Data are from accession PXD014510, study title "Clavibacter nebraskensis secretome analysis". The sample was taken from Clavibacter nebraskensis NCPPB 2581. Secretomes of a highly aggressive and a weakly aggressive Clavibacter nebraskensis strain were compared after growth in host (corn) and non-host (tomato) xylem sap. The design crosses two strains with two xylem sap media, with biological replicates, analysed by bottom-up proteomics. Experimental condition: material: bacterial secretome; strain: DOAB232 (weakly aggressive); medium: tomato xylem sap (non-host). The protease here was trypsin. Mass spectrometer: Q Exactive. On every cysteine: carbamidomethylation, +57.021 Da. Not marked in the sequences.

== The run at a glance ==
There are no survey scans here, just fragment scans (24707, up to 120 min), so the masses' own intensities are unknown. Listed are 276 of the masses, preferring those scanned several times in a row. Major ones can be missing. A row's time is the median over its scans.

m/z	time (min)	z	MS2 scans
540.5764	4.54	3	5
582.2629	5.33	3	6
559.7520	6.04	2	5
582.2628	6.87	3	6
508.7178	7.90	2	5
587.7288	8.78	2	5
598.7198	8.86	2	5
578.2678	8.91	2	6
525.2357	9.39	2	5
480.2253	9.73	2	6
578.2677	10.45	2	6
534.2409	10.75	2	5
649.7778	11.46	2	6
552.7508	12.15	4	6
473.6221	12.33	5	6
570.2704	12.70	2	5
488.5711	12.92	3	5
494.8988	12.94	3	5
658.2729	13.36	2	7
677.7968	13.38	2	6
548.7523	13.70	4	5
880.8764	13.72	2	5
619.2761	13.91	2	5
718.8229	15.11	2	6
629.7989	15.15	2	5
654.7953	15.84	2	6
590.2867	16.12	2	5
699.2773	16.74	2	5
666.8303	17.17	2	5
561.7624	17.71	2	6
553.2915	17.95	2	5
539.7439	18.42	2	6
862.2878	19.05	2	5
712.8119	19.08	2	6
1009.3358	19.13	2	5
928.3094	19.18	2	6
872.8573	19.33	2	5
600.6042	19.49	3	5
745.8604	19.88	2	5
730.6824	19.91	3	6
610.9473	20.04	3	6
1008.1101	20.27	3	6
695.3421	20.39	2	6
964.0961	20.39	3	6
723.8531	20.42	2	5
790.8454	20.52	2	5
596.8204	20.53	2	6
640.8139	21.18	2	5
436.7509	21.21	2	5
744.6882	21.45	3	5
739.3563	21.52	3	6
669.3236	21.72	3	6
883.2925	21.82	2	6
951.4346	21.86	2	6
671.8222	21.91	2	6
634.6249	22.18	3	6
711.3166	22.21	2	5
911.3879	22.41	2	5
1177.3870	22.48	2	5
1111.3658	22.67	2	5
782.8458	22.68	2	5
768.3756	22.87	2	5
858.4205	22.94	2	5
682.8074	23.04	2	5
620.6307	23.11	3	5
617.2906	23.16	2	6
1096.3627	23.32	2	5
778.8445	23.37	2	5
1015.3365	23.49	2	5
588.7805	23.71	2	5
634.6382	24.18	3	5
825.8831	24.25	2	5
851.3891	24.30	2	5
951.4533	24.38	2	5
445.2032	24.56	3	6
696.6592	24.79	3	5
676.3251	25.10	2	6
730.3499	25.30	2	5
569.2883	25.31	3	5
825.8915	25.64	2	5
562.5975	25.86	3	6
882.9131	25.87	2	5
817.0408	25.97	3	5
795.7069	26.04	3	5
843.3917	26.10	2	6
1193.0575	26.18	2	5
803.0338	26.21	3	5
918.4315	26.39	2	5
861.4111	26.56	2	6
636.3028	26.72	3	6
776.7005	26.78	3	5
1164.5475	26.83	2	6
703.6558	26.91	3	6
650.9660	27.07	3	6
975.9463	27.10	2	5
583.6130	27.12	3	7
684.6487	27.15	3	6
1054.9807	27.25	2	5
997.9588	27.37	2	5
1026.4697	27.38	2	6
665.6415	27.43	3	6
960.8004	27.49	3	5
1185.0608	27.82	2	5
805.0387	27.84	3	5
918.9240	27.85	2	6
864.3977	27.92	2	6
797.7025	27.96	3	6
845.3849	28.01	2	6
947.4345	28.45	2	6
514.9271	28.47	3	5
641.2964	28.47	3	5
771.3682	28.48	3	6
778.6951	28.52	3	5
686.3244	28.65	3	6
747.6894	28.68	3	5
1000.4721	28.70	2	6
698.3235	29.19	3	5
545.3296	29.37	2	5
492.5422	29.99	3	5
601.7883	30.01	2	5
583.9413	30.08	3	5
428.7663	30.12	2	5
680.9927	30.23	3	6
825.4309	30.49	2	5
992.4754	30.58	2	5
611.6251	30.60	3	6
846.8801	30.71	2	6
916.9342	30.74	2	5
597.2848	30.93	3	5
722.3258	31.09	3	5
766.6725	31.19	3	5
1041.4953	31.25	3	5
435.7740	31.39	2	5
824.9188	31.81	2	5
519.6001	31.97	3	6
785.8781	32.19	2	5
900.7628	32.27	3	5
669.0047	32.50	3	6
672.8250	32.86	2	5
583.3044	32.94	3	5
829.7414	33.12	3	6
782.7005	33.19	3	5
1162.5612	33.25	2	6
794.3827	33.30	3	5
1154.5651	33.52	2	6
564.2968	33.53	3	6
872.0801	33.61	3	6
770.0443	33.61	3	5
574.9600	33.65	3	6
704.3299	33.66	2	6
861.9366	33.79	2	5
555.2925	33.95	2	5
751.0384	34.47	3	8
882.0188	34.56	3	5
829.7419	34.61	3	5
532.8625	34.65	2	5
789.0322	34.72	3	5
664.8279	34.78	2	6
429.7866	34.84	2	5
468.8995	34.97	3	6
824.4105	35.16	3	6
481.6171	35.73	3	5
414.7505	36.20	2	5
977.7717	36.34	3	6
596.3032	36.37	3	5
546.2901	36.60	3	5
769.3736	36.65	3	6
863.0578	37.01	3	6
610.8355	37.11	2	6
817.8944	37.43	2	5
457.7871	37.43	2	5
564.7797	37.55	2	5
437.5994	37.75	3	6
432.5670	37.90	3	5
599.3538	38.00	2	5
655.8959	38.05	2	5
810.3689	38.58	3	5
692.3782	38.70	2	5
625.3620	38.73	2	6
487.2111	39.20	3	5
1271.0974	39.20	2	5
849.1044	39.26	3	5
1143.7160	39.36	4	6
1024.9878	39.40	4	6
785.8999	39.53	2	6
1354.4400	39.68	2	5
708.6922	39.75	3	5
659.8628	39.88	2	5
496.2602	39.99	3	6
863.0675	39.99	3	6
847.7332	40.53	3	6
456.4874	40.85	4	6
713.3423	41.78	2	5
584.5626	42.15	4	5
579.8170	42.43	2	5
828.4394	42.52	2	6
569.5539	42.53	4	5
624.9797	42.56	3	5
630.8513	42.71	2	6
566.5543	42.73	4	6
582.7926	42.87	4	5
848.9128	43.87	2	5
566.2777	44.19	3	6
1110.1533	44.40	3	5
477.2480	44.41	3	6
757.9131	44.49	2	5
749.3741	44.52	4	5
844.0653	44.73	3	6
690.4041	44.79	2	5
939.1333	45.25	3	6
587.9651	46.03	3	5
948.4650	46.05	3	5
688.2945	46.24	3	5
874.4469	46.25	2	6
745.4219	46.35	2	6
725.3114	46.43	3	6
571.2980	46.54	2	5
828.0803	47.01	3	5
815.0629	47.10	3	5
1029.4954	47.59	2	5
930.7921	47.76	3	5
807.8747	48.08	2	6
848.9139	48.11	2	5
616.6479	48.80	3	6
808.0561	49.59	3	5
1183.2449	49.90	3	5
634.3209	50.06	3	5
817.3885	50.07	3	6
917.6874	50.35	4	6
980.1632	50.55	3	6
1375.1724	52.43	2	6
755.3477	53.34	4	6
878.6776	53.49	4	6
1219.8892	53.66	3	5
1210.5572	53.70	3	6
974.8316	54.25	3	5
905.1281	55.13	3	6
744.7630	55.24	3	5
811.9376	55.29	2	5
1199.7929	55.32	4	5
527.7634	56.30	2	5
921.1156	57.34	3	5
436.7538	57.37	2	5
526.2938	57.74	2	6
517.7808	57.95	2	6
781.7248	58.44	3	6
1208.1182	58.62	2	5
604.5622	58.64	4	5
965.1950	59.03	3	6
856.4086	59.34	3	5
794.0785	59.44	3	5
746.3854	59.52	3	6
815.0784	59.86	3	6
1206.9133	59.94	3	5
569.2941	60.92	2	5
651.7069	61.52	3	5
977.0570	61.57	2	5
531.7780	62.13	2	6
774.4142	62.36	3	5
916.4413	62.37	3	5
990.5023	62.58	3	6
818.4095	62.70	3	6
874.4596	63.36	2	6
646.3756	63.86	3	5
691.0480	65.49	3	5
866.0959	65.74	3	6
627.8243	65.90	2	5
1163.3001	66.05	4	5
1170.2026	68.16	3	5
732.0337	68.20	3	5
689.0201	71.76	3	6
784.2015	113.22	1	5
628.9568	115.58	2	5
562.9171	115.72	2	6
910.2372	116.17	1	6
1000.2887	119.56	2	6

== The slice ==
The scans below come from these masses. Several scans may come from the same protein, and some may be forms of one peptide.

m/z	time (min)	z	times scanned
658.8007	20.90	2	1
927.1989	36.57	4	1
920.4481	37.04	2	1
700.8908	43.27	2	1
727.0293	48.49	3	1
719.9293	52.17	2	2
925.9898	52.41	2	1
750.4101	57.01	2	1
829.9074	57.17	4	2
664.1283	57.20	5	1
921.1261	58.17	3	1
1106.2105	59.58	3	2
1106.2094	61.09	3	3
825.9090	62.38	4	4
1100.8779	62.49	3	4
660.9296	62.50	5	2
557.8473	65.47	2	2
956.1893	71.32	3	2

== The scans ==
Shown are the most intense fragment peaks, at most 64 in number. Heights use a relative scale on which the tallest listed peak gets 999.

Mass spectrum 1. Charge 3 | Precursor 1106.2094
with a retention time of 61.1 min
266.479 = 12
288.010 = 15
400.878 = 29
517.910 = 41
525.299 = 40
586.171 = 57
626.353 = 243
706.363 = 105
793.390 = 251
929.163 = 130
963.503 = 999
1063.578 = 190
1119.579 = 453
Sequence: TPTVQVPDVSGM[Oxidation]SPADAQSAIEGVGLSFAQGGAR
Confidence: 0.60
Also possible: something else, 0.40
Peak labels: {"y10+": 963.50, "y12+": 1119.58, "y8+": 793.39, "b6+": 626.35, "y7+": 706.36, "int PTVQV": 525.30}

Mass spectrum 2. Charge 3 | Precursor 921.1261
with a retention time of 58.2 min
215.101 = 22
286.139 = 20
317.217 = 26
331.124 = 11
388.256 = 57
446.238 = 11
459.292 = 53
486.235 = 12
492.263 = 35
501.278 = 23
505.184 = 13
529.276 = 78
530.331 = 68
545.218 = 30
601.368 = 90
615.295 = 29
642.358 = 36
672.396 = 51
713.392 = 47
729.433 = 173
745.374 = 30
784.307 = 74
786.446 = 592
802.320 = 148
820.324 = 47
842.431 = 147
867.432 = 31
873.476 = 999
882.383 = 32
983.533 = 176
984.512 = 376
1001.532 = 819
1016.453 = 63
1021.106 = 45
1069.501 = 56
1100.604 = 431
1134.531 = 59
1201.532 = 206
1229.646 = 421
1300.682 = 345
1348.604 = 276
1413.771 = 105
Sequence: DVASGDSSTPVGGAFIAEVQSGGAAAAAGLK
Confidence: 0.99
Peak labels: {"y11+": 873.48, "y12+": 1001.53, "y10+": 786.45, "y13+": 1100.60, "y14+": 1229.65, "y12-NH3+": 984.51, "y15+": 1300.68, "b15+": 1348.60, "b14+": 1201.53, "y12-H2O+": 983.53, "y9+": 729.43, "b9-H2O+": 802.32, "y16+": 1413.77, "y7+": 601.37, "int PVGGAF": 529.28, "y6+": 530.33, "b11+": 1016.45, "y4+": 388.26, "y5+": 459.29, "y8+": 672.40, "b9+": 820.32, "y12-H2O++": 492.26, "b6+": 545.22, "y3+": 317.22, "y12++": 501.28, "b2+": 215.10, "b3+": 286.14, "int ASGD": 331.12}

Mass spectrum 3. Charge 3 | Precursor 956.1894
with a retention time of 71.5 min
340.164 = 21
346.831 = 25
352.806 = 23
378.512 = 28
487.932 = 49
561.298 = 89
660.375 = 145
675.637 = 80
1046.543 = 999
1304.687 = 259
Sequence: LNVGDTAIAIGAPLGLSGTVTDGIVSALDR
Confidence: 0.60
Also possible: something else, 0.40
Peak labels: {"y10+": 1046.54, "y6+": 660.38, "y5+": 561.30}

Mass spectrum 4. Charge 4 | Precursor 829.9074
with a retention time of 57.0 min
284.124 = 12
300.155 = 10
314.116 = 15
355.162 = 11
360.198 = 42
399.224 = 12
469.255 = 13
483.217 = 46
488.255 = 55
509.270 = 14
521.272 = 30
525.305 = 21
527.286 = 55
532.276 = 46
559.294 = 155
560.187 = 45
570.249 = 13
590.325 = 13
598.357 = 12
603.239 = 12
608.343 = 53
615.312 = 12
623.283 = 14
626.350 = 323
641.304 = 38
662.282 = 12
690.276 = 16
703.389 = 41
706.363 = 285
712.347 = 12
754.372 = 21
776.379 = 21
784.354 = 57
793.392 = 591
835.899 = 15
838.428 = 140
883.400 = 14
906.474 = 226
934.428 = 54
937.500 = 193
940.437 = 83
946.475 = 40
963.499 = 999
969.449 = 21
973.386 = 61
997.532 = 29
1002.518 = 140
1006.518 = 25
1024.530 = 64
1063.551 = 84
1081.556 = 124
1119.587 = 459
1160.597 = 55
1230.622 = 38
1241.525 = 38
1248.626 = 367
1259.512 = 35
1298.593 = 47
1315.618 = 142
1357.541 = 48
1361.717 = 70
Sequence: TPTVQVPDVSGM[Oxidation]SPADAQSAIEGVGLSFAQGGAR
Confidence: 0.99
Peak labels: {"y10+": 963.50, "y8+": 793.39, "y12+": 1119.59, "y13+": 1248.63, "b6+": 626.35, "y7+": 706.36, "y9+": 906.47, "b9+": 937.50, "y6+": 559.29, "b13+": 1315.62, "b8+": 838.43, "b11+": 1081.56, "y14+": 1361.72, "b10+": 1024.53, "y5+": 488.26, "b5+": 527.29, "b6-H2O+": 608.34, "b13-NH3+": 1298.59, "int PADAQ": 483.22, "y4+": 360.20, "y10-NH3+": 946.48, "y13-H2O+": 1230.62, "b10-H2O+": 1006.52, "int PTVQV": 525.31, "b5-H2O+": 509.27, "int PADAQS": 570.25, "int PDVSGM[Oxidation]": 603.24, "int PAD": 284.12, "b4+": 399.22, "a6+": 598.36, "int PADA": 355.16, "b3+": 300.16}

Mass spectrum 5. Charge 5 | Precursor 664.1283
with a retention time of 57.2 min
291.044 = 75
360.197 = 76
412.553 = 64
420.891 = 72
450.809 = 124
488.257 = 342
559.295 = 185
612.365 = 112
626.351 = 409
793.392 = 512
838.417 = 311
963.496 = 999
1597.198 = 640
Same neutral mass as scan 4, at another charge and at about the same time. The peaks in common include that scan's b6+, b8+, y4+, y5+, y6+, y8+ and y10+.
Sequence: TPTVQVPDVSGM[Oxidation]SPADAQSAIEGVGLSFAQGGAR
Confidence: 0.60
Also possible: something else, 0.40
Peak labels: {"y10+": 963.50, "y8+": 793.39, "b6+": 626.35, "y5+": 488.26, "b8+": 838.42, "y6+": 559.30, "y4+": 360.20}

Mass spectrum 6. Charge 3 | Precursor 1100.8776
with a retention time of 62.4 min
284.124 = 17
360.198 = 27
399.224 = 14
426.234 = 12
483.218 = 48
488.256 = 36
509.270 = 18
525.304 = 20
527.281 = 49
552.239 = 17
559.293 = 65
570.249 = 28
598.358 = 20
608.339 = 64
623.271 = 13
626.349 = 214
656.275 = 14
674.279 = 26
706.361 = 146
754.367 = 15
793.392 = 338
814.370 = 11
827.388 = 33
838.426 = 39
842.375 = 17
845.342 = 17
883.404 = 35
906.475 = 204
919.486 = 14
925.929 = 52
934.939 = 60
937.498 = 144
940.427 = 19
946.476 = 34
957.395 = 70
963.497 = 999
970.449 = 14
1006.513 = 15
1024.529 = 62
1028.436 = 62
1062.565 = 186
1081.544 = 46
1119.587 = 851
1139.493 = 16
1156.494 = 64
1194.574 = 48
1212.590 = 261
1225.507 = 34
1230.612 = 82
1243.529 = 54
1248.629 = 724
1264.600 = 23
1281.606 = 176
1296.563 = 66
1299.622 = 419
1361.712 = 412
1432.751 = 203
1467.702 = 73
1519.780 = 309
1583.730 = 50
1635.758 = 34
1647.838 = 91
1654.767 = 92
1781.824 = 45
Relative to scan 4, this peptide measures about 15.99 Da lighter. Recurring here: scan 4's y6+, y7+, y8+, y9+, y10+, y12+, y13+ and y14+. Moved by the same mass: scan 4's b13+ to 1299.62.
Sequence: TPTVQVPDVSGMSPADAQSAIEGVGLSFAQGGAR
Confidence: 0.98
Peak labels: {"y10+": 963.50, "y12+": 1119.59, "y13+": 1248.63, "b13+": 1299.62, "y14+": 1361.71, "y8+": 793.39, "y16+": 1519.78, "b12+": 1212.59, "b6+": 626.35, "y9+": 906.48, "y15+": 1432.75, "y11+": 1062.57, "b13-H2O+": 1281.61, "y7+": 706.36, "b9+": 937.50, "y17+": 1647.84, "y13-H2O+": 1230.61, "b15+": 1467.70, "y6+": 559.29, "b6-H2O+": 608.34, "b10+": 1024.53, "b5+": 527.28, "b12-H2O+": 1194.57, "int PADAQ": 483.22, "b11+": 1081.54, "b18+": 1781.82, "b8+": 838.43, "y5+": 488.26, "y10-NH3+": 946.48, "b17-H2O+": 1635.76, "int PADAQS": 570.25, "y4+": 360.20, "a6+": 598.36, "int PTVQV": 525.30, "b5-H2O+": 509.27, "int PAD": 284.12, "b10-H2O+": 1006.51, "b4+": 399.22, "b9-H2O+": 919.49, "int PTVQ": 426.23}

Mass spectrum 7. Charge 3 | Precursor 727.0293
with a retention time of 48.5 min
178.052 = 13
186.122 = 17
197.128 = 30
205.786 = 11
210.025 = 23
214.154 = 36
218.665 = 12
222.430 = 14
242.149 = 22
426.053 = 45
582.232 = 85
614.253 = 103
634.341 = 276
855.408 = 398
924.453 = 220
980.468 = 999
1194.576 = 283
Sequence: QIPTTMNSINVGSAMTSVEAK
Confidence: 0.60
Also possible: something else, 0.40
Peak labels: {"y10+": 980.47, "b8-H2O+": 855.41, "y6+": 634.34, "a2+": 214.15, "b2+": 242.15}

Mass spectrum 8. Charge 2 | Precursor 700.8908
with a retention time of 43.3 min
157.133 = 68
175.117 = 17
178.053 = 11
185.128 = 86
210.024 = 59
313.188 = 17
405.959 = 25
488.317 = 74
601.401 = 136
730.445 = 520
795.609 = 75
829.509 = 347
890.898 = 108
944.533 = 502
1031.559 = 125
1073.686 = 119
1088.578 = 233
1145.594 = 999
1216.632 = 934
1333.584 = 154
Sequence: ALAGGSDVELTVIR
Confidence: 0.99
Peak labels: {"y11+": 1145.59, "y12+": 1216.63, "y6+": 730.45, "y8+": 944.53, "y7+": 829.51, "y10+": 1088.58, "y5+": 601.40, "y9+": 1031.56, "b2+": 185.13, "y4+": 488.32, "a2+": 157.13, "y1+": 175.12, "b4+": 313.19}

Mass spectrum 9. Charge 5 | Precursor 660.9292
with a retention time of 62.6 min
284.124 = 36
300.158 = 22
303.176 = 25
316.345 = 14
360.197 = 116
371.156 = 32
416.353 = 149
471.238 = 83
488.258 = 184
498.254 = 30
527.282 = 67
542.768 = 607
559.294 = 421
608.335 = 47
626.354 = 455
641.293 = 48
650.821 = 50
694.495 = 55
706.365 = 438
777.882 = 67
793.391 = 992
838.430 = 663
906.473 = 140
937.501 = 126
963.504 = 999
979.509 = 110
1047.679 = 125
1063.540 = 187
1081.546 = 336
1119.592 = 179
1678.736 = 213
The same neutral mass as scan 6, in a different charge state and at about the same time. Shared peaks include that scan's y4+, y5+, y6+, y7+, y8+, y9+, y10+ and y12+.
Sequence: TPTVQVPDVSGMSPADAQSAIEGVGLSFAQGGAR
Confidence: 0.90
Peak labels: {"y10+": 963.50, "y8+": 793.39, "b8+": 838.43, "b6+": 626.35, "y7+": 706.37, "y6+": 559.29, "b11+": 1081.55, "b11-H2O+": 1063.54, "y5+": 488.26, "y12+": 1119.59, "y9+": 906.47, "b9+": 937.50, "y4+": 360.20, "y5-NH3+": 471.24, "b5+": 527.28, "b6-H2O+": 608.34, "int PAD": 284.12, "int SPAD": 371.16, "y3+": 303.18, "b3+": 300.16}

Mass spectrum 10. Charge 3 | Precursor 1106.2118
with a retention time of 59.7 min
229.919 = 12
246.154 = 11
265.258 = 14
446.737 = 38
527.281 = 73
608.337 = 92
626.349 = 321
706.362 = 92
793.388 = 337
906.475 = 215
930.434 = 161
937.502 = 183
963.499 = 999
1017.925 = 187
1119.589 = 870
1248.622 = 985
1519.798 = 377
Same neutral mass as scan 4, in a different charge state, but 3 min later. The peaks in common include scan 4's b6+, b9+, y7+, y8+, y9+, y10+, y12+ and y13+.
Sequence: TPTVQVPDVSGM[Oxidation]SPADAQSAIEGVGLSFAQGGAR
Confidence: 0.90
Peak labels: {"y10+": 963.50, "y13+": 1248.62, "y12+": 1119.59, "y16+": 1519.80, "y8+": 793.39, "b6+": 626.35, "y9+": 906.48, "b9+": 937.50, "b6-H2O+": 608.34, "y7+": 706.36, "b5+": 527.28, "y2+": 246.15}

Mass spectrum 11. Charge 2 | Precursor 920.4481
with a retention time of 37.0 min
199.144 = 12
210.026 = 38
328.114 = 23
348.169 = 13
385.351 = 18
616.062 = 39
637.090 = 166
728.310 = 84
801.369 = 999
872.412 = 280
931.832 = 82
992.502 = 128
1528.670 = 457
Sequence: VVLPDDTEVAPPSANCR
Confidence: 0.90
Peak labels: {"y7+": 801.37, "y14+": 1528.67, "y8+": 872.41, "int PDD": 328.11, "b2+": 199.14}

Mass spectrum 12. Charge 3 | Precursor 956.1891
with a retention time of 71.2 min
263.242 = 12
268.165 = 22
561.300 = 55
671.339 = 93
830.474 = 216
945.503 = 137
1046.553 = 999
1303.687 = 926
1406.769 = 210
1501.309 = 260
Sequence: LNVGDTAIAIGAPLGLSGTVTDGIVSALDR
Confidence: 0.60
Also possible: something else, 0.40
Peak labels: {"y10+": 1046.55, "y13+": 1303.69, "y8+": 830.47, "y9+": 945.50, "b7+": 671.34, "y5+": 561.30, "int PLG": 268.17}

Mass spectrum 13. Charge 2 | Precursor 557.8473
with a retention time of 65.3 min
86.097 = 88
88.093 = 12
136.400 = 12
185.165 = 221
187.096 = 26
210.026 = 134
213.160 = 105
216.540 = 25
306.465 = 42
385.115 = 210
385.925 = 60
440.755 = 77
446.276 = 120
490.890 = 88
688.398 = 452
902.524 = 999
Sequence: LVTLLEWLK
Confidence: 0.90
Peak labels: {"y7+": 902.52, "y5+": 688.40, "a2+": 185.17, "y3+": 446.28, "b2+": 213.16, "imm(L/I)": 86.10}

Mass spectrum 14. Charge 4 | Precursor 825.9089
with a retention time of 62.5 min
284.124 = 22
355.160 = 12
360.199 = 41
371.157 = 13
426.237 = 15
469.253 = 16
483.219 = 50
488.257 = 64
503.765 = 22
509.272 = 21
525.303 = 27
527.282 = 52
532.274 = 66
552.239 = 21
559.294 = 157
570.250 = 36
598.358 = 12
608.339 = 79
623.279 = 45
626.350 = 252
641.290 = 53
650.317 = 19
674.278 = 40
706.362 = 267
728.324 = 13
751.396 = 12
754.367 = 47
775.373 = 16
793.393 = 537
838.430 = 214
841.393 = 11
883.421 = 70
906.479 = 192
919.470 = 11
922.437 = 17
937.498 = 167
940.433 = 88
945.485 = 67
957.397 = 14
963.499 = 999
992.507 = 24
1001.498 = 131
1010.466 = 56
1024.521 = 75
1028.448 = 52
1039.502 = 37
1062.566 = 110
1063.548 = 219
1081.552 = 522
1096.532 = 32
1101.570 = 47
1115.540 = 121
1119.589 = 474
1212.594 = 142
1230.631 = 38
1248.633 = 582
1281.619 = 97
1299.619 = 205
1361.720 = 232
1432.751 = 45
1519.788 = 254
The same neutral mass as scan 9, at another charge and at about the same time. Shared peaks include scan 9's y4+, y5+, y6+, y7+, y8+, y9+, y10+ and y12+.
Sequence: TPTVQVPDVSGMSPADAQSAIEGVGLSFAQGGAR
Confidence: 0.99
Peak labels: {"y10+": 963.50, "y13+": 1248.63, "y8+": 793.39, "b11+": 1081.55, "y12+": 1119.59, "y7+": 706.36, "y16+": 1519.79, "b6+": 626.35, "y14+": 1361.72, "b11-H2O+": 1063.55, "b8+": 838.43, "b13+": 1299.62, "y9+": 906.48, "b9+": 937.50, "y6+": 559.29, "b12+": 1212.59, "y21++": 1001.50, "y11+": 1062.57, "b13-H2O+": 1281.62, "b6-H2O+": 608.34, "b10+": 1024.52, "y10-H2O+": 945.49, "y5+": 488.26, "b5+": 527.28, "int PADAQ": 483.22, "y12-H2O+": 1101.57, "y15+": 1432.75, "y4+": 360.20, "y13-H2O+": 1230.63, "int PADAQS": 570.25, "int PTVQV": 525.30, "int PAD": 284.12, "b5-H2O+": 509.27, "int PTVQ": 426.24, "int SPAD": 371.16, "a6+": 598.36, "y16-H2O++": 751.40, "int PADA": 355.16}

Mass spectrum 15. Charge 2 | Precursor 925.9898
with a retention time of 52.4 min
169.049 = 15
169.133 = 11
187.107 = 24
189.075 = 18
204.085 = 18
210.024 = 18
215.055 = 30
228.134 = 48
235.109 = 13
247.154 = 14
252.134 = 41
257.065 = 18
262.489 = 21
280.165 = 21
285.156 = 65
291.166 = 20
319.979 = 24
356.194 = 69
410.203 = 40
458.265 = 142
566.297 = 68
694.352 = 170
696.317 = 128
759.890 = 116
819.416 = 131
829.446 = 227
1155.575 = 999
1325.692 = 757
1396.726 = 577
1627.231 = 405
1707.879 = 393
Sequence: NLGAVAGLGLYQGAFQSGK
Confidence: 0.99
Peak labels: {"y11+": 1155.58, "y13+": 1325.69, "y14+": 1396.73, "y7+": 694.35, "b4+": 356.19, "y5+": 566.30, "b3+": 285.16, "b2+": 228.13, "y2-NH3+": 187.11, "y3+": 291.17}

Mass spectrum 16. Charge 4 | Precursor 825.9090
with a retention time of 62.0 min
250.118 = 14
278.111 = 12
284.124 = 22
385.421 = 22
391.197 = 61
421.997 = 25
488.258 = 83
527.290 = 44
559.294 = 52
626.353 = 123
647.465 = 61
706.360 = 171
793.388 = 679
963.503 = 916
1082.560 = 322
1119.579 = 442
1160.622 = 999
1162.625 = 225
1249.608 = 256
The same precursor as scan 14. Recurring here: that scan's b5+, b6+, y5+, y6+, y7+, y8+, y10+ and y12+.
Sequence: TPTVQVPDVSGMSPADAQSAIEGVGLSFAQGGAR
Confidence: 0.60
Also possible: something else, 0.40
Peak labels: {"y10+": 963.50, "y8+": 793.39, "y12+": 1119.58, "y7+": 706.36, "b6+": 626.35, "y5+": 488.26, "y6+": 559.29, "b5+": 527.29, "int PAD": 284.12}

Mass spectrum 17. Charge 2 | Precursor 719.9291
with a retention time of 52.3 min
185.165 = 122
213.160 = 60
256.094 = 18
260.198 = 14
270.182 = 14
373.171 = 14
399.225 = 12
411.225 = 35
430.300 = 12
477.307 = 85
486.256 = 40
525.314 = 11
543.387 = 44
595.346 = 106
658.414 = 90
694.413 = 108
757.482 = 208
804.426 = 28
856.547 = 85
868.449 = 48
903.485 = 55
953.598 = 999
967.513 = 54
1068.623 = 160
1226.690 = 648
Sequence: LVGTDPVVDLAVIK
Confidence: 0.99
Peak labels: {"y9+": 953.60, "y12+": 1226.69, "y7+": 757.48, "y10+": 1068.62, "a2+": 185.17, "int PVVDLA": 595.35, "y6+": 658.41, "y8+": 856.55, "y9++": 477.31, "b2+": 213.16, "y5+": 543.39, "b5+": 486.26, "int DPVV": 411.23, "int VGTD": 373.17, "b3+": 270.18, "y2+": 260.20, "y4+": 430.30, "int VDLA": 399.23}

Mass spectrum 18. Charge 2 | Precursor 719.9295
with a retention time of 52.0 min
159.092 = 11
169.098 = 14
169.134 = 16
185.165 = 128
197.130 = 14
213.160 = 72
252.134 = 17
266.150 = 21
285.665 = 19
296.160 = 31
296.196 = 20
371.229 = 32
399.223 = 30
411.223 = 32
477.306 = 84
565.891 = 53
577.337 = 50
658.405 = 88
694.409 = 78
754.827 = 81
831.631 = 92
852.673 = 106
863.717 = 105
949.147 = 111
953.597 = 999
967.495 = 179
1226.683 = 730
Same precursor as scan 17 and at about the same time. Shared peaks include that scan's b2+, y6+, y9+, y9++ and y12+.
Sequence: LVGTDPVVDLAVIK
Confidence: 0.90
Peak labels: {"y9+": 953.60, "y12+": 1226.68, "a2+": 185.17, "y6+": 658.41, "y9++": 477.31, "b2+": 213.16, "int DPVV": 411.22, "b4+": 371.23, "int VDLA": 399.22, "int PVV": 296.20, "int PV-CO": 169.13, "int PV": 197.13}

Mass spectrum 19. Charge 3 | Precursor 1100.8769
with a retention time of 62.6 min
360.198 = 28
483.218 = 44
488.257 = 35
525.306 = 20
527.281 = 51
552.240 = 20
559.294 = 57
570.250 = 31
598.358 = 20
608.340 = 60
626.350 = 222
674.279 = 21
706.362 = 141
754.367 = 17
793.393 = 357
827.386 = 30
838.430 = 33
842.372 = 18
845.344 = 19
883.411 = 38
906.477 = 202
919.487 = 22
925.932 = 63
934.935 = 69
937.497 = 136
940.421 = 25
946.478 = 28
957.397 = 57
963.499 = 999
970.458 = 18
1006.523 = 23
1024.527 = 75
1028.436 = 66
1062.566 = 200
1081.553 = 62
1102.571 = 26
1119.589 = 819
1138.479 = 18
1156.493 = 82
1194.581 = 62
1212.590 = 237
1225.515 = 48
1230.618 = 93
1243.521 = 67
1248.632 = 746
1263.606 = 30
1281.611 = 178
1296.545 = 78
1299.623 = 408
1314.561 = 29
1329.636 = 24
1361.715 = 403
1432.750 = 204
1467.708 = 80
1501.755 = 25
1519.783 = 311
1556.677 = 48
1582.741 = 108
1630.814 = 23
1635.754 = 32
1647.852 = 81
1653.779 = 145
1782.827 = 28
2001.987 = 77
The same neutral mass as scan 9, at another charge and at about the same time. Recurring here: scan 9's y4+, y5+, y6+, y7+, y8+, y9+, y10+ and y12+.
Sequence: TPTVQVPDVSGMSPADAQSAIEGVGLSFAQGGAR
Confidence: 0.99
Peak labels: {"y10+": 963.50, "y12+": 1119.59, "y13+": 1248.63, "b13+": 1299.62, "y14+": 1361.72, "y8+": 793.39, "y16+": 1519.78, "b12+": 1212.59, "b6+": 626.35, "y15+": 1432.75, "y9+": 906.48, "y11+": 1062.57, "b13-H2O+": 1281.61, "b17+": 1653.78, "y7+": 706.36, "b9+": 937.50, "b16+": 1582.74, "y13-H2O+": 1230.62, "y17+": 1647.85, "b15+": 1467.71, "y21+": 2001.99, "b10+": 1024.53, "b12-H2O+": 1194.58, "b11+": 1081.55, "b6-H2O+": 608.34, "y6+": 559.29, "b5+": 527.28, "int PADAQ": 483.22, "y5+": 488.26, "b8+": 838.43, "b17-H2O+": 1635.75, "int PADAQS": 570.25, "y10-NH3+": 946.48, "y4+": 360.20, "y12-NH3+": 1102.57, "y28-NH3++": 1329.64, "y17-NH3+": 1630.81, "b10-H2O+": 1006.52, "b9-H2O+": 919.49, "a6+": 598.36, "int PTVQV": 525.31}

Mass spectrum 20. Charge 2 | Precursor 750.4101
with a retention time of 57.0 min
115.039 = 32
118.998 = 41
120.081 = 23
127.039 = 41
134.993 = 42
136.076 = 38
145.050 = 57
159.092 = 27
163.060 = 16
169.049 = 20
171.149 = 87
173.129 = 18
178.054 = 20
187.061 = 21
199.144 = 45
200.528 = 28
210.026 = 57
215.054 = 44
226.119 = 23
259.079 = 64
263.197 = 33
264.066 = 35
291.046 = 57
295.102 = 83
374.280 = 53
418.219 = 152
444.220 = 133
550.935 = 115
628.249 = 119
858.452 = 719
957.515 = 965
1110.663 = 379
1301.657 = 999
Sequence: VVTGWVNNLVWGR
Confidence: 0.90
Peak labels: {"y11+": 1301.66, "y8+": 957.52, "y7+": 858.45, "y3+": 418.22, "int VTGW": 444.22, "a2+": 171.15, "b2+": 199.14, "imm(W)": 159.09}

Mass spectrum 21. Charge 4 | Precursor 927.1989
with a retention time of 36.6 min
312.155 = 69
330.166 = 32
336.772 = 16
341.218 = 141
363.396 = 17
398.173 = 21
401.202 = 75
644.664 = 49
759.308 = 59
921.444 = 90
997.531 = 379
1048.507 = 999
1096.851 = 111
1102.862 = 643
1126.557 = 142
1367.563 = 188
Sequence: DTLAYGTSAQTDHTATAPLAGAAAEGHEPAGGTTTAPPK
Confidence: 0.60
Also possible: something else, 0.40
Peak labels: {"y11+": 997.53, "y3+": 341.22, "b4+": 401.20, "b3-H2O+": 312.16, "b3+": 330.17}

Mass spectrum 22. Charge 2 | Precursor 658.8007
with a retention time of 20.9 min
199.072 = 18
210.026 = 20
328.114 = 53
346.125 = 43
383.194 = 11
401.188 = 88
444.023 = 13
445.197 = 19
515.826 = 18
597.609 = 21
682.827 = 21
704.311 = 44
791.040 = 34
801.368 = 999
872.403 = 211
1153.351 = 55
Sequence: DTEVAPPSANCR
Confidence: 0.90
Peak labels: {"y7+": 801.37, "y8+": 872.40, "y7++": 401.19, "b3-H2O+": 328.11, "y6+": 704.31, "b3+": 346.13, "b4+": 445.20, "b2-H2O+": 199.07}

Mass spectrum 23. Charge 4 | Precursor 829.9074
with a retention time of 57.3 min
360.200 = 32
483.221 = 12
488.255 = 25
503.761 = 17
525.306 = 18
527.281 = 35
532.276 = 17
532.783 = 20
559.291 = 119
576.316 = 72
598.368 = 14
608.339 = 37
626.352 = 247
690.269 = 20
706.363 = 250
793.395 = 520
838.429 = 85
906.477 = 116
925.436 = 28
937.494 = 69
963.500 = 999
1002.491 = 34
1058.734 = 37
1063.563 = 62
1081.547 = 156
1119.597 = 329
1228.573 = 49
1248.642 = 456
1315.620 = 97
Same precursor as scan 4 and at about the same time. Recurring here: scan 4's y5+, y6+, y7+, y8+, y9+, y10+, y12+ and y13+.
Sequence: TPTVQVPDVSGM[Oxidation]SPADAQSAIEGVGLSFAQGGAR
Confidence: 0.90
Peak labels: {"y10+": 963.50, "y8+": 793.40, "y13+": 1248.64, "y12+": 1119.60, "y7+": 706.36, "b6+": 626.35, "b11+": 1081.55, "y6+": 559.29, "y9+": 906.48, "b13+": 1315.62, "b8+": 838.43, "b9+": 937.49, "b12+": 1228.57, "b6-H2O+": 608.34, "b5+": 527.28, "y4+": 360.20, "y5+": 488.26, "int PTVQV": 525.31, "int PADAQ": 483.22}

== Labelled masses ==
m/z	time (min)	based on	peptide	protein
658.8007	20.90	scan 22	DTEVAPPSANCR	pbpD
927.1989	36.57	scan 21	DTLAYGTSAQTDHTATAPLAGAAAEGHEPAGGTTTAPPK (uncertain)	Serine protease, family S1C (A0AAI9EK62), if the peptide is right
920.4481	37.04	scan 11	VVLPDDTEVAPPSANCR	pbpD
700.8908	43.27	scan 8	ALAGGSDVELTVIR	Serine protease, family S1C (A0AAI9EK62)
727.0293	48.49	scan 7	QIPTTMNSINVGSAMTSVEAK (uncertain)	pbpD, if the peptide is right
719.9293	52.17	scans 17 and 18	LVGTDPVVDLAVIK	Serine protease, family S1C (A0AAI9EK62)
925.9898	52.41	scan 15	NLGAVAGLGLYQGAFQSGK	NADH dehydrogenase (A0AAI9EL55)
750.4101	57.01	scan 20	VVTGWVNNLVWGR	NADH dehydrogenase (A0AAI9EL55)
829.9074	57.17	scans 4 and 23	TPTVQVPDVSGM[Oxidation]SPADAQSAIEGVGLSFAQGGAR	pbpD
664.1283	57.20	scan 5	TPTVQVPDVSGM[Oxidation]SPADAQSAIEGVGLSFAQGGAR (uncertain)	pbpD, if the peptide is right
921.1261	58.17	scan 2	DVASGDSSTPVGGAFIAEVQSGGAAAAAGLK	Serine protease, family S1C (A0AAI9EK62)
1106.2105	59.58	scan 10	TPTVQVPDVSGM[Oxidation]SPADAQSAIEGVGLSFAQGGAR	pbpD
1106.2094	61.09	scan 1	TPTVQVPDVSGM[Oxidation]SPADAQSAIEGVGLSFAQGGAR (uncertain)	pbpD, if the peptide is right
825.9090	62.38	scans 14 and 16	TPTVQVPDVSGMSPADAQSAIEGVGLSFAQGGAR	pbpD
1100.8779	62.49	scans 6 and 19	TPTVQVPDVSGMSPADAQSAIEGVGLSFAQGGAR	pbpD
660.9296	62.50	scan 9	TPTVQVPDVSGMSPADAQSAIEGVGLSFAQGGAR	pbpD
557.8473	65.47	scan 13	LVTLLEWLK	pbpD
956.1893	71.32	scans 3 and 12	LNVGDTAIAIGAPLGLSGTVTDGIVSALDR (uncertain)	Serine protease, family S1C (A0AAI9EK62), if the peptide is right

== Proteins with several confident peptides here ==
- Scans 2, 8, 17 and 18: 3 peptides of Serine protease, family S1C (CMN_01248, A0AAI9EK62). These scans cover residues 229-242, 428-458 and 483-496 of its 512 residues. Scans 3, 12 and 21 may belong here too.
- Scans 4, 6, 9, 10, 11, 13, 14, 19, 22 and 23: 4 peptides of Penicillin-binding protein (pbpD, A0AAI8ZH31). These scans cover residues 431-439, 573-589 and 706-739 of its 845 residues. Scans 1, 5, 7 and 16 may belong here too.
- Scans 15 and 20: 2 peptides of NADH dehydrogenase (CMN_02234, A0AAI9EL55). These scans cover residues 356-374 and 403-415 of its 495 residues.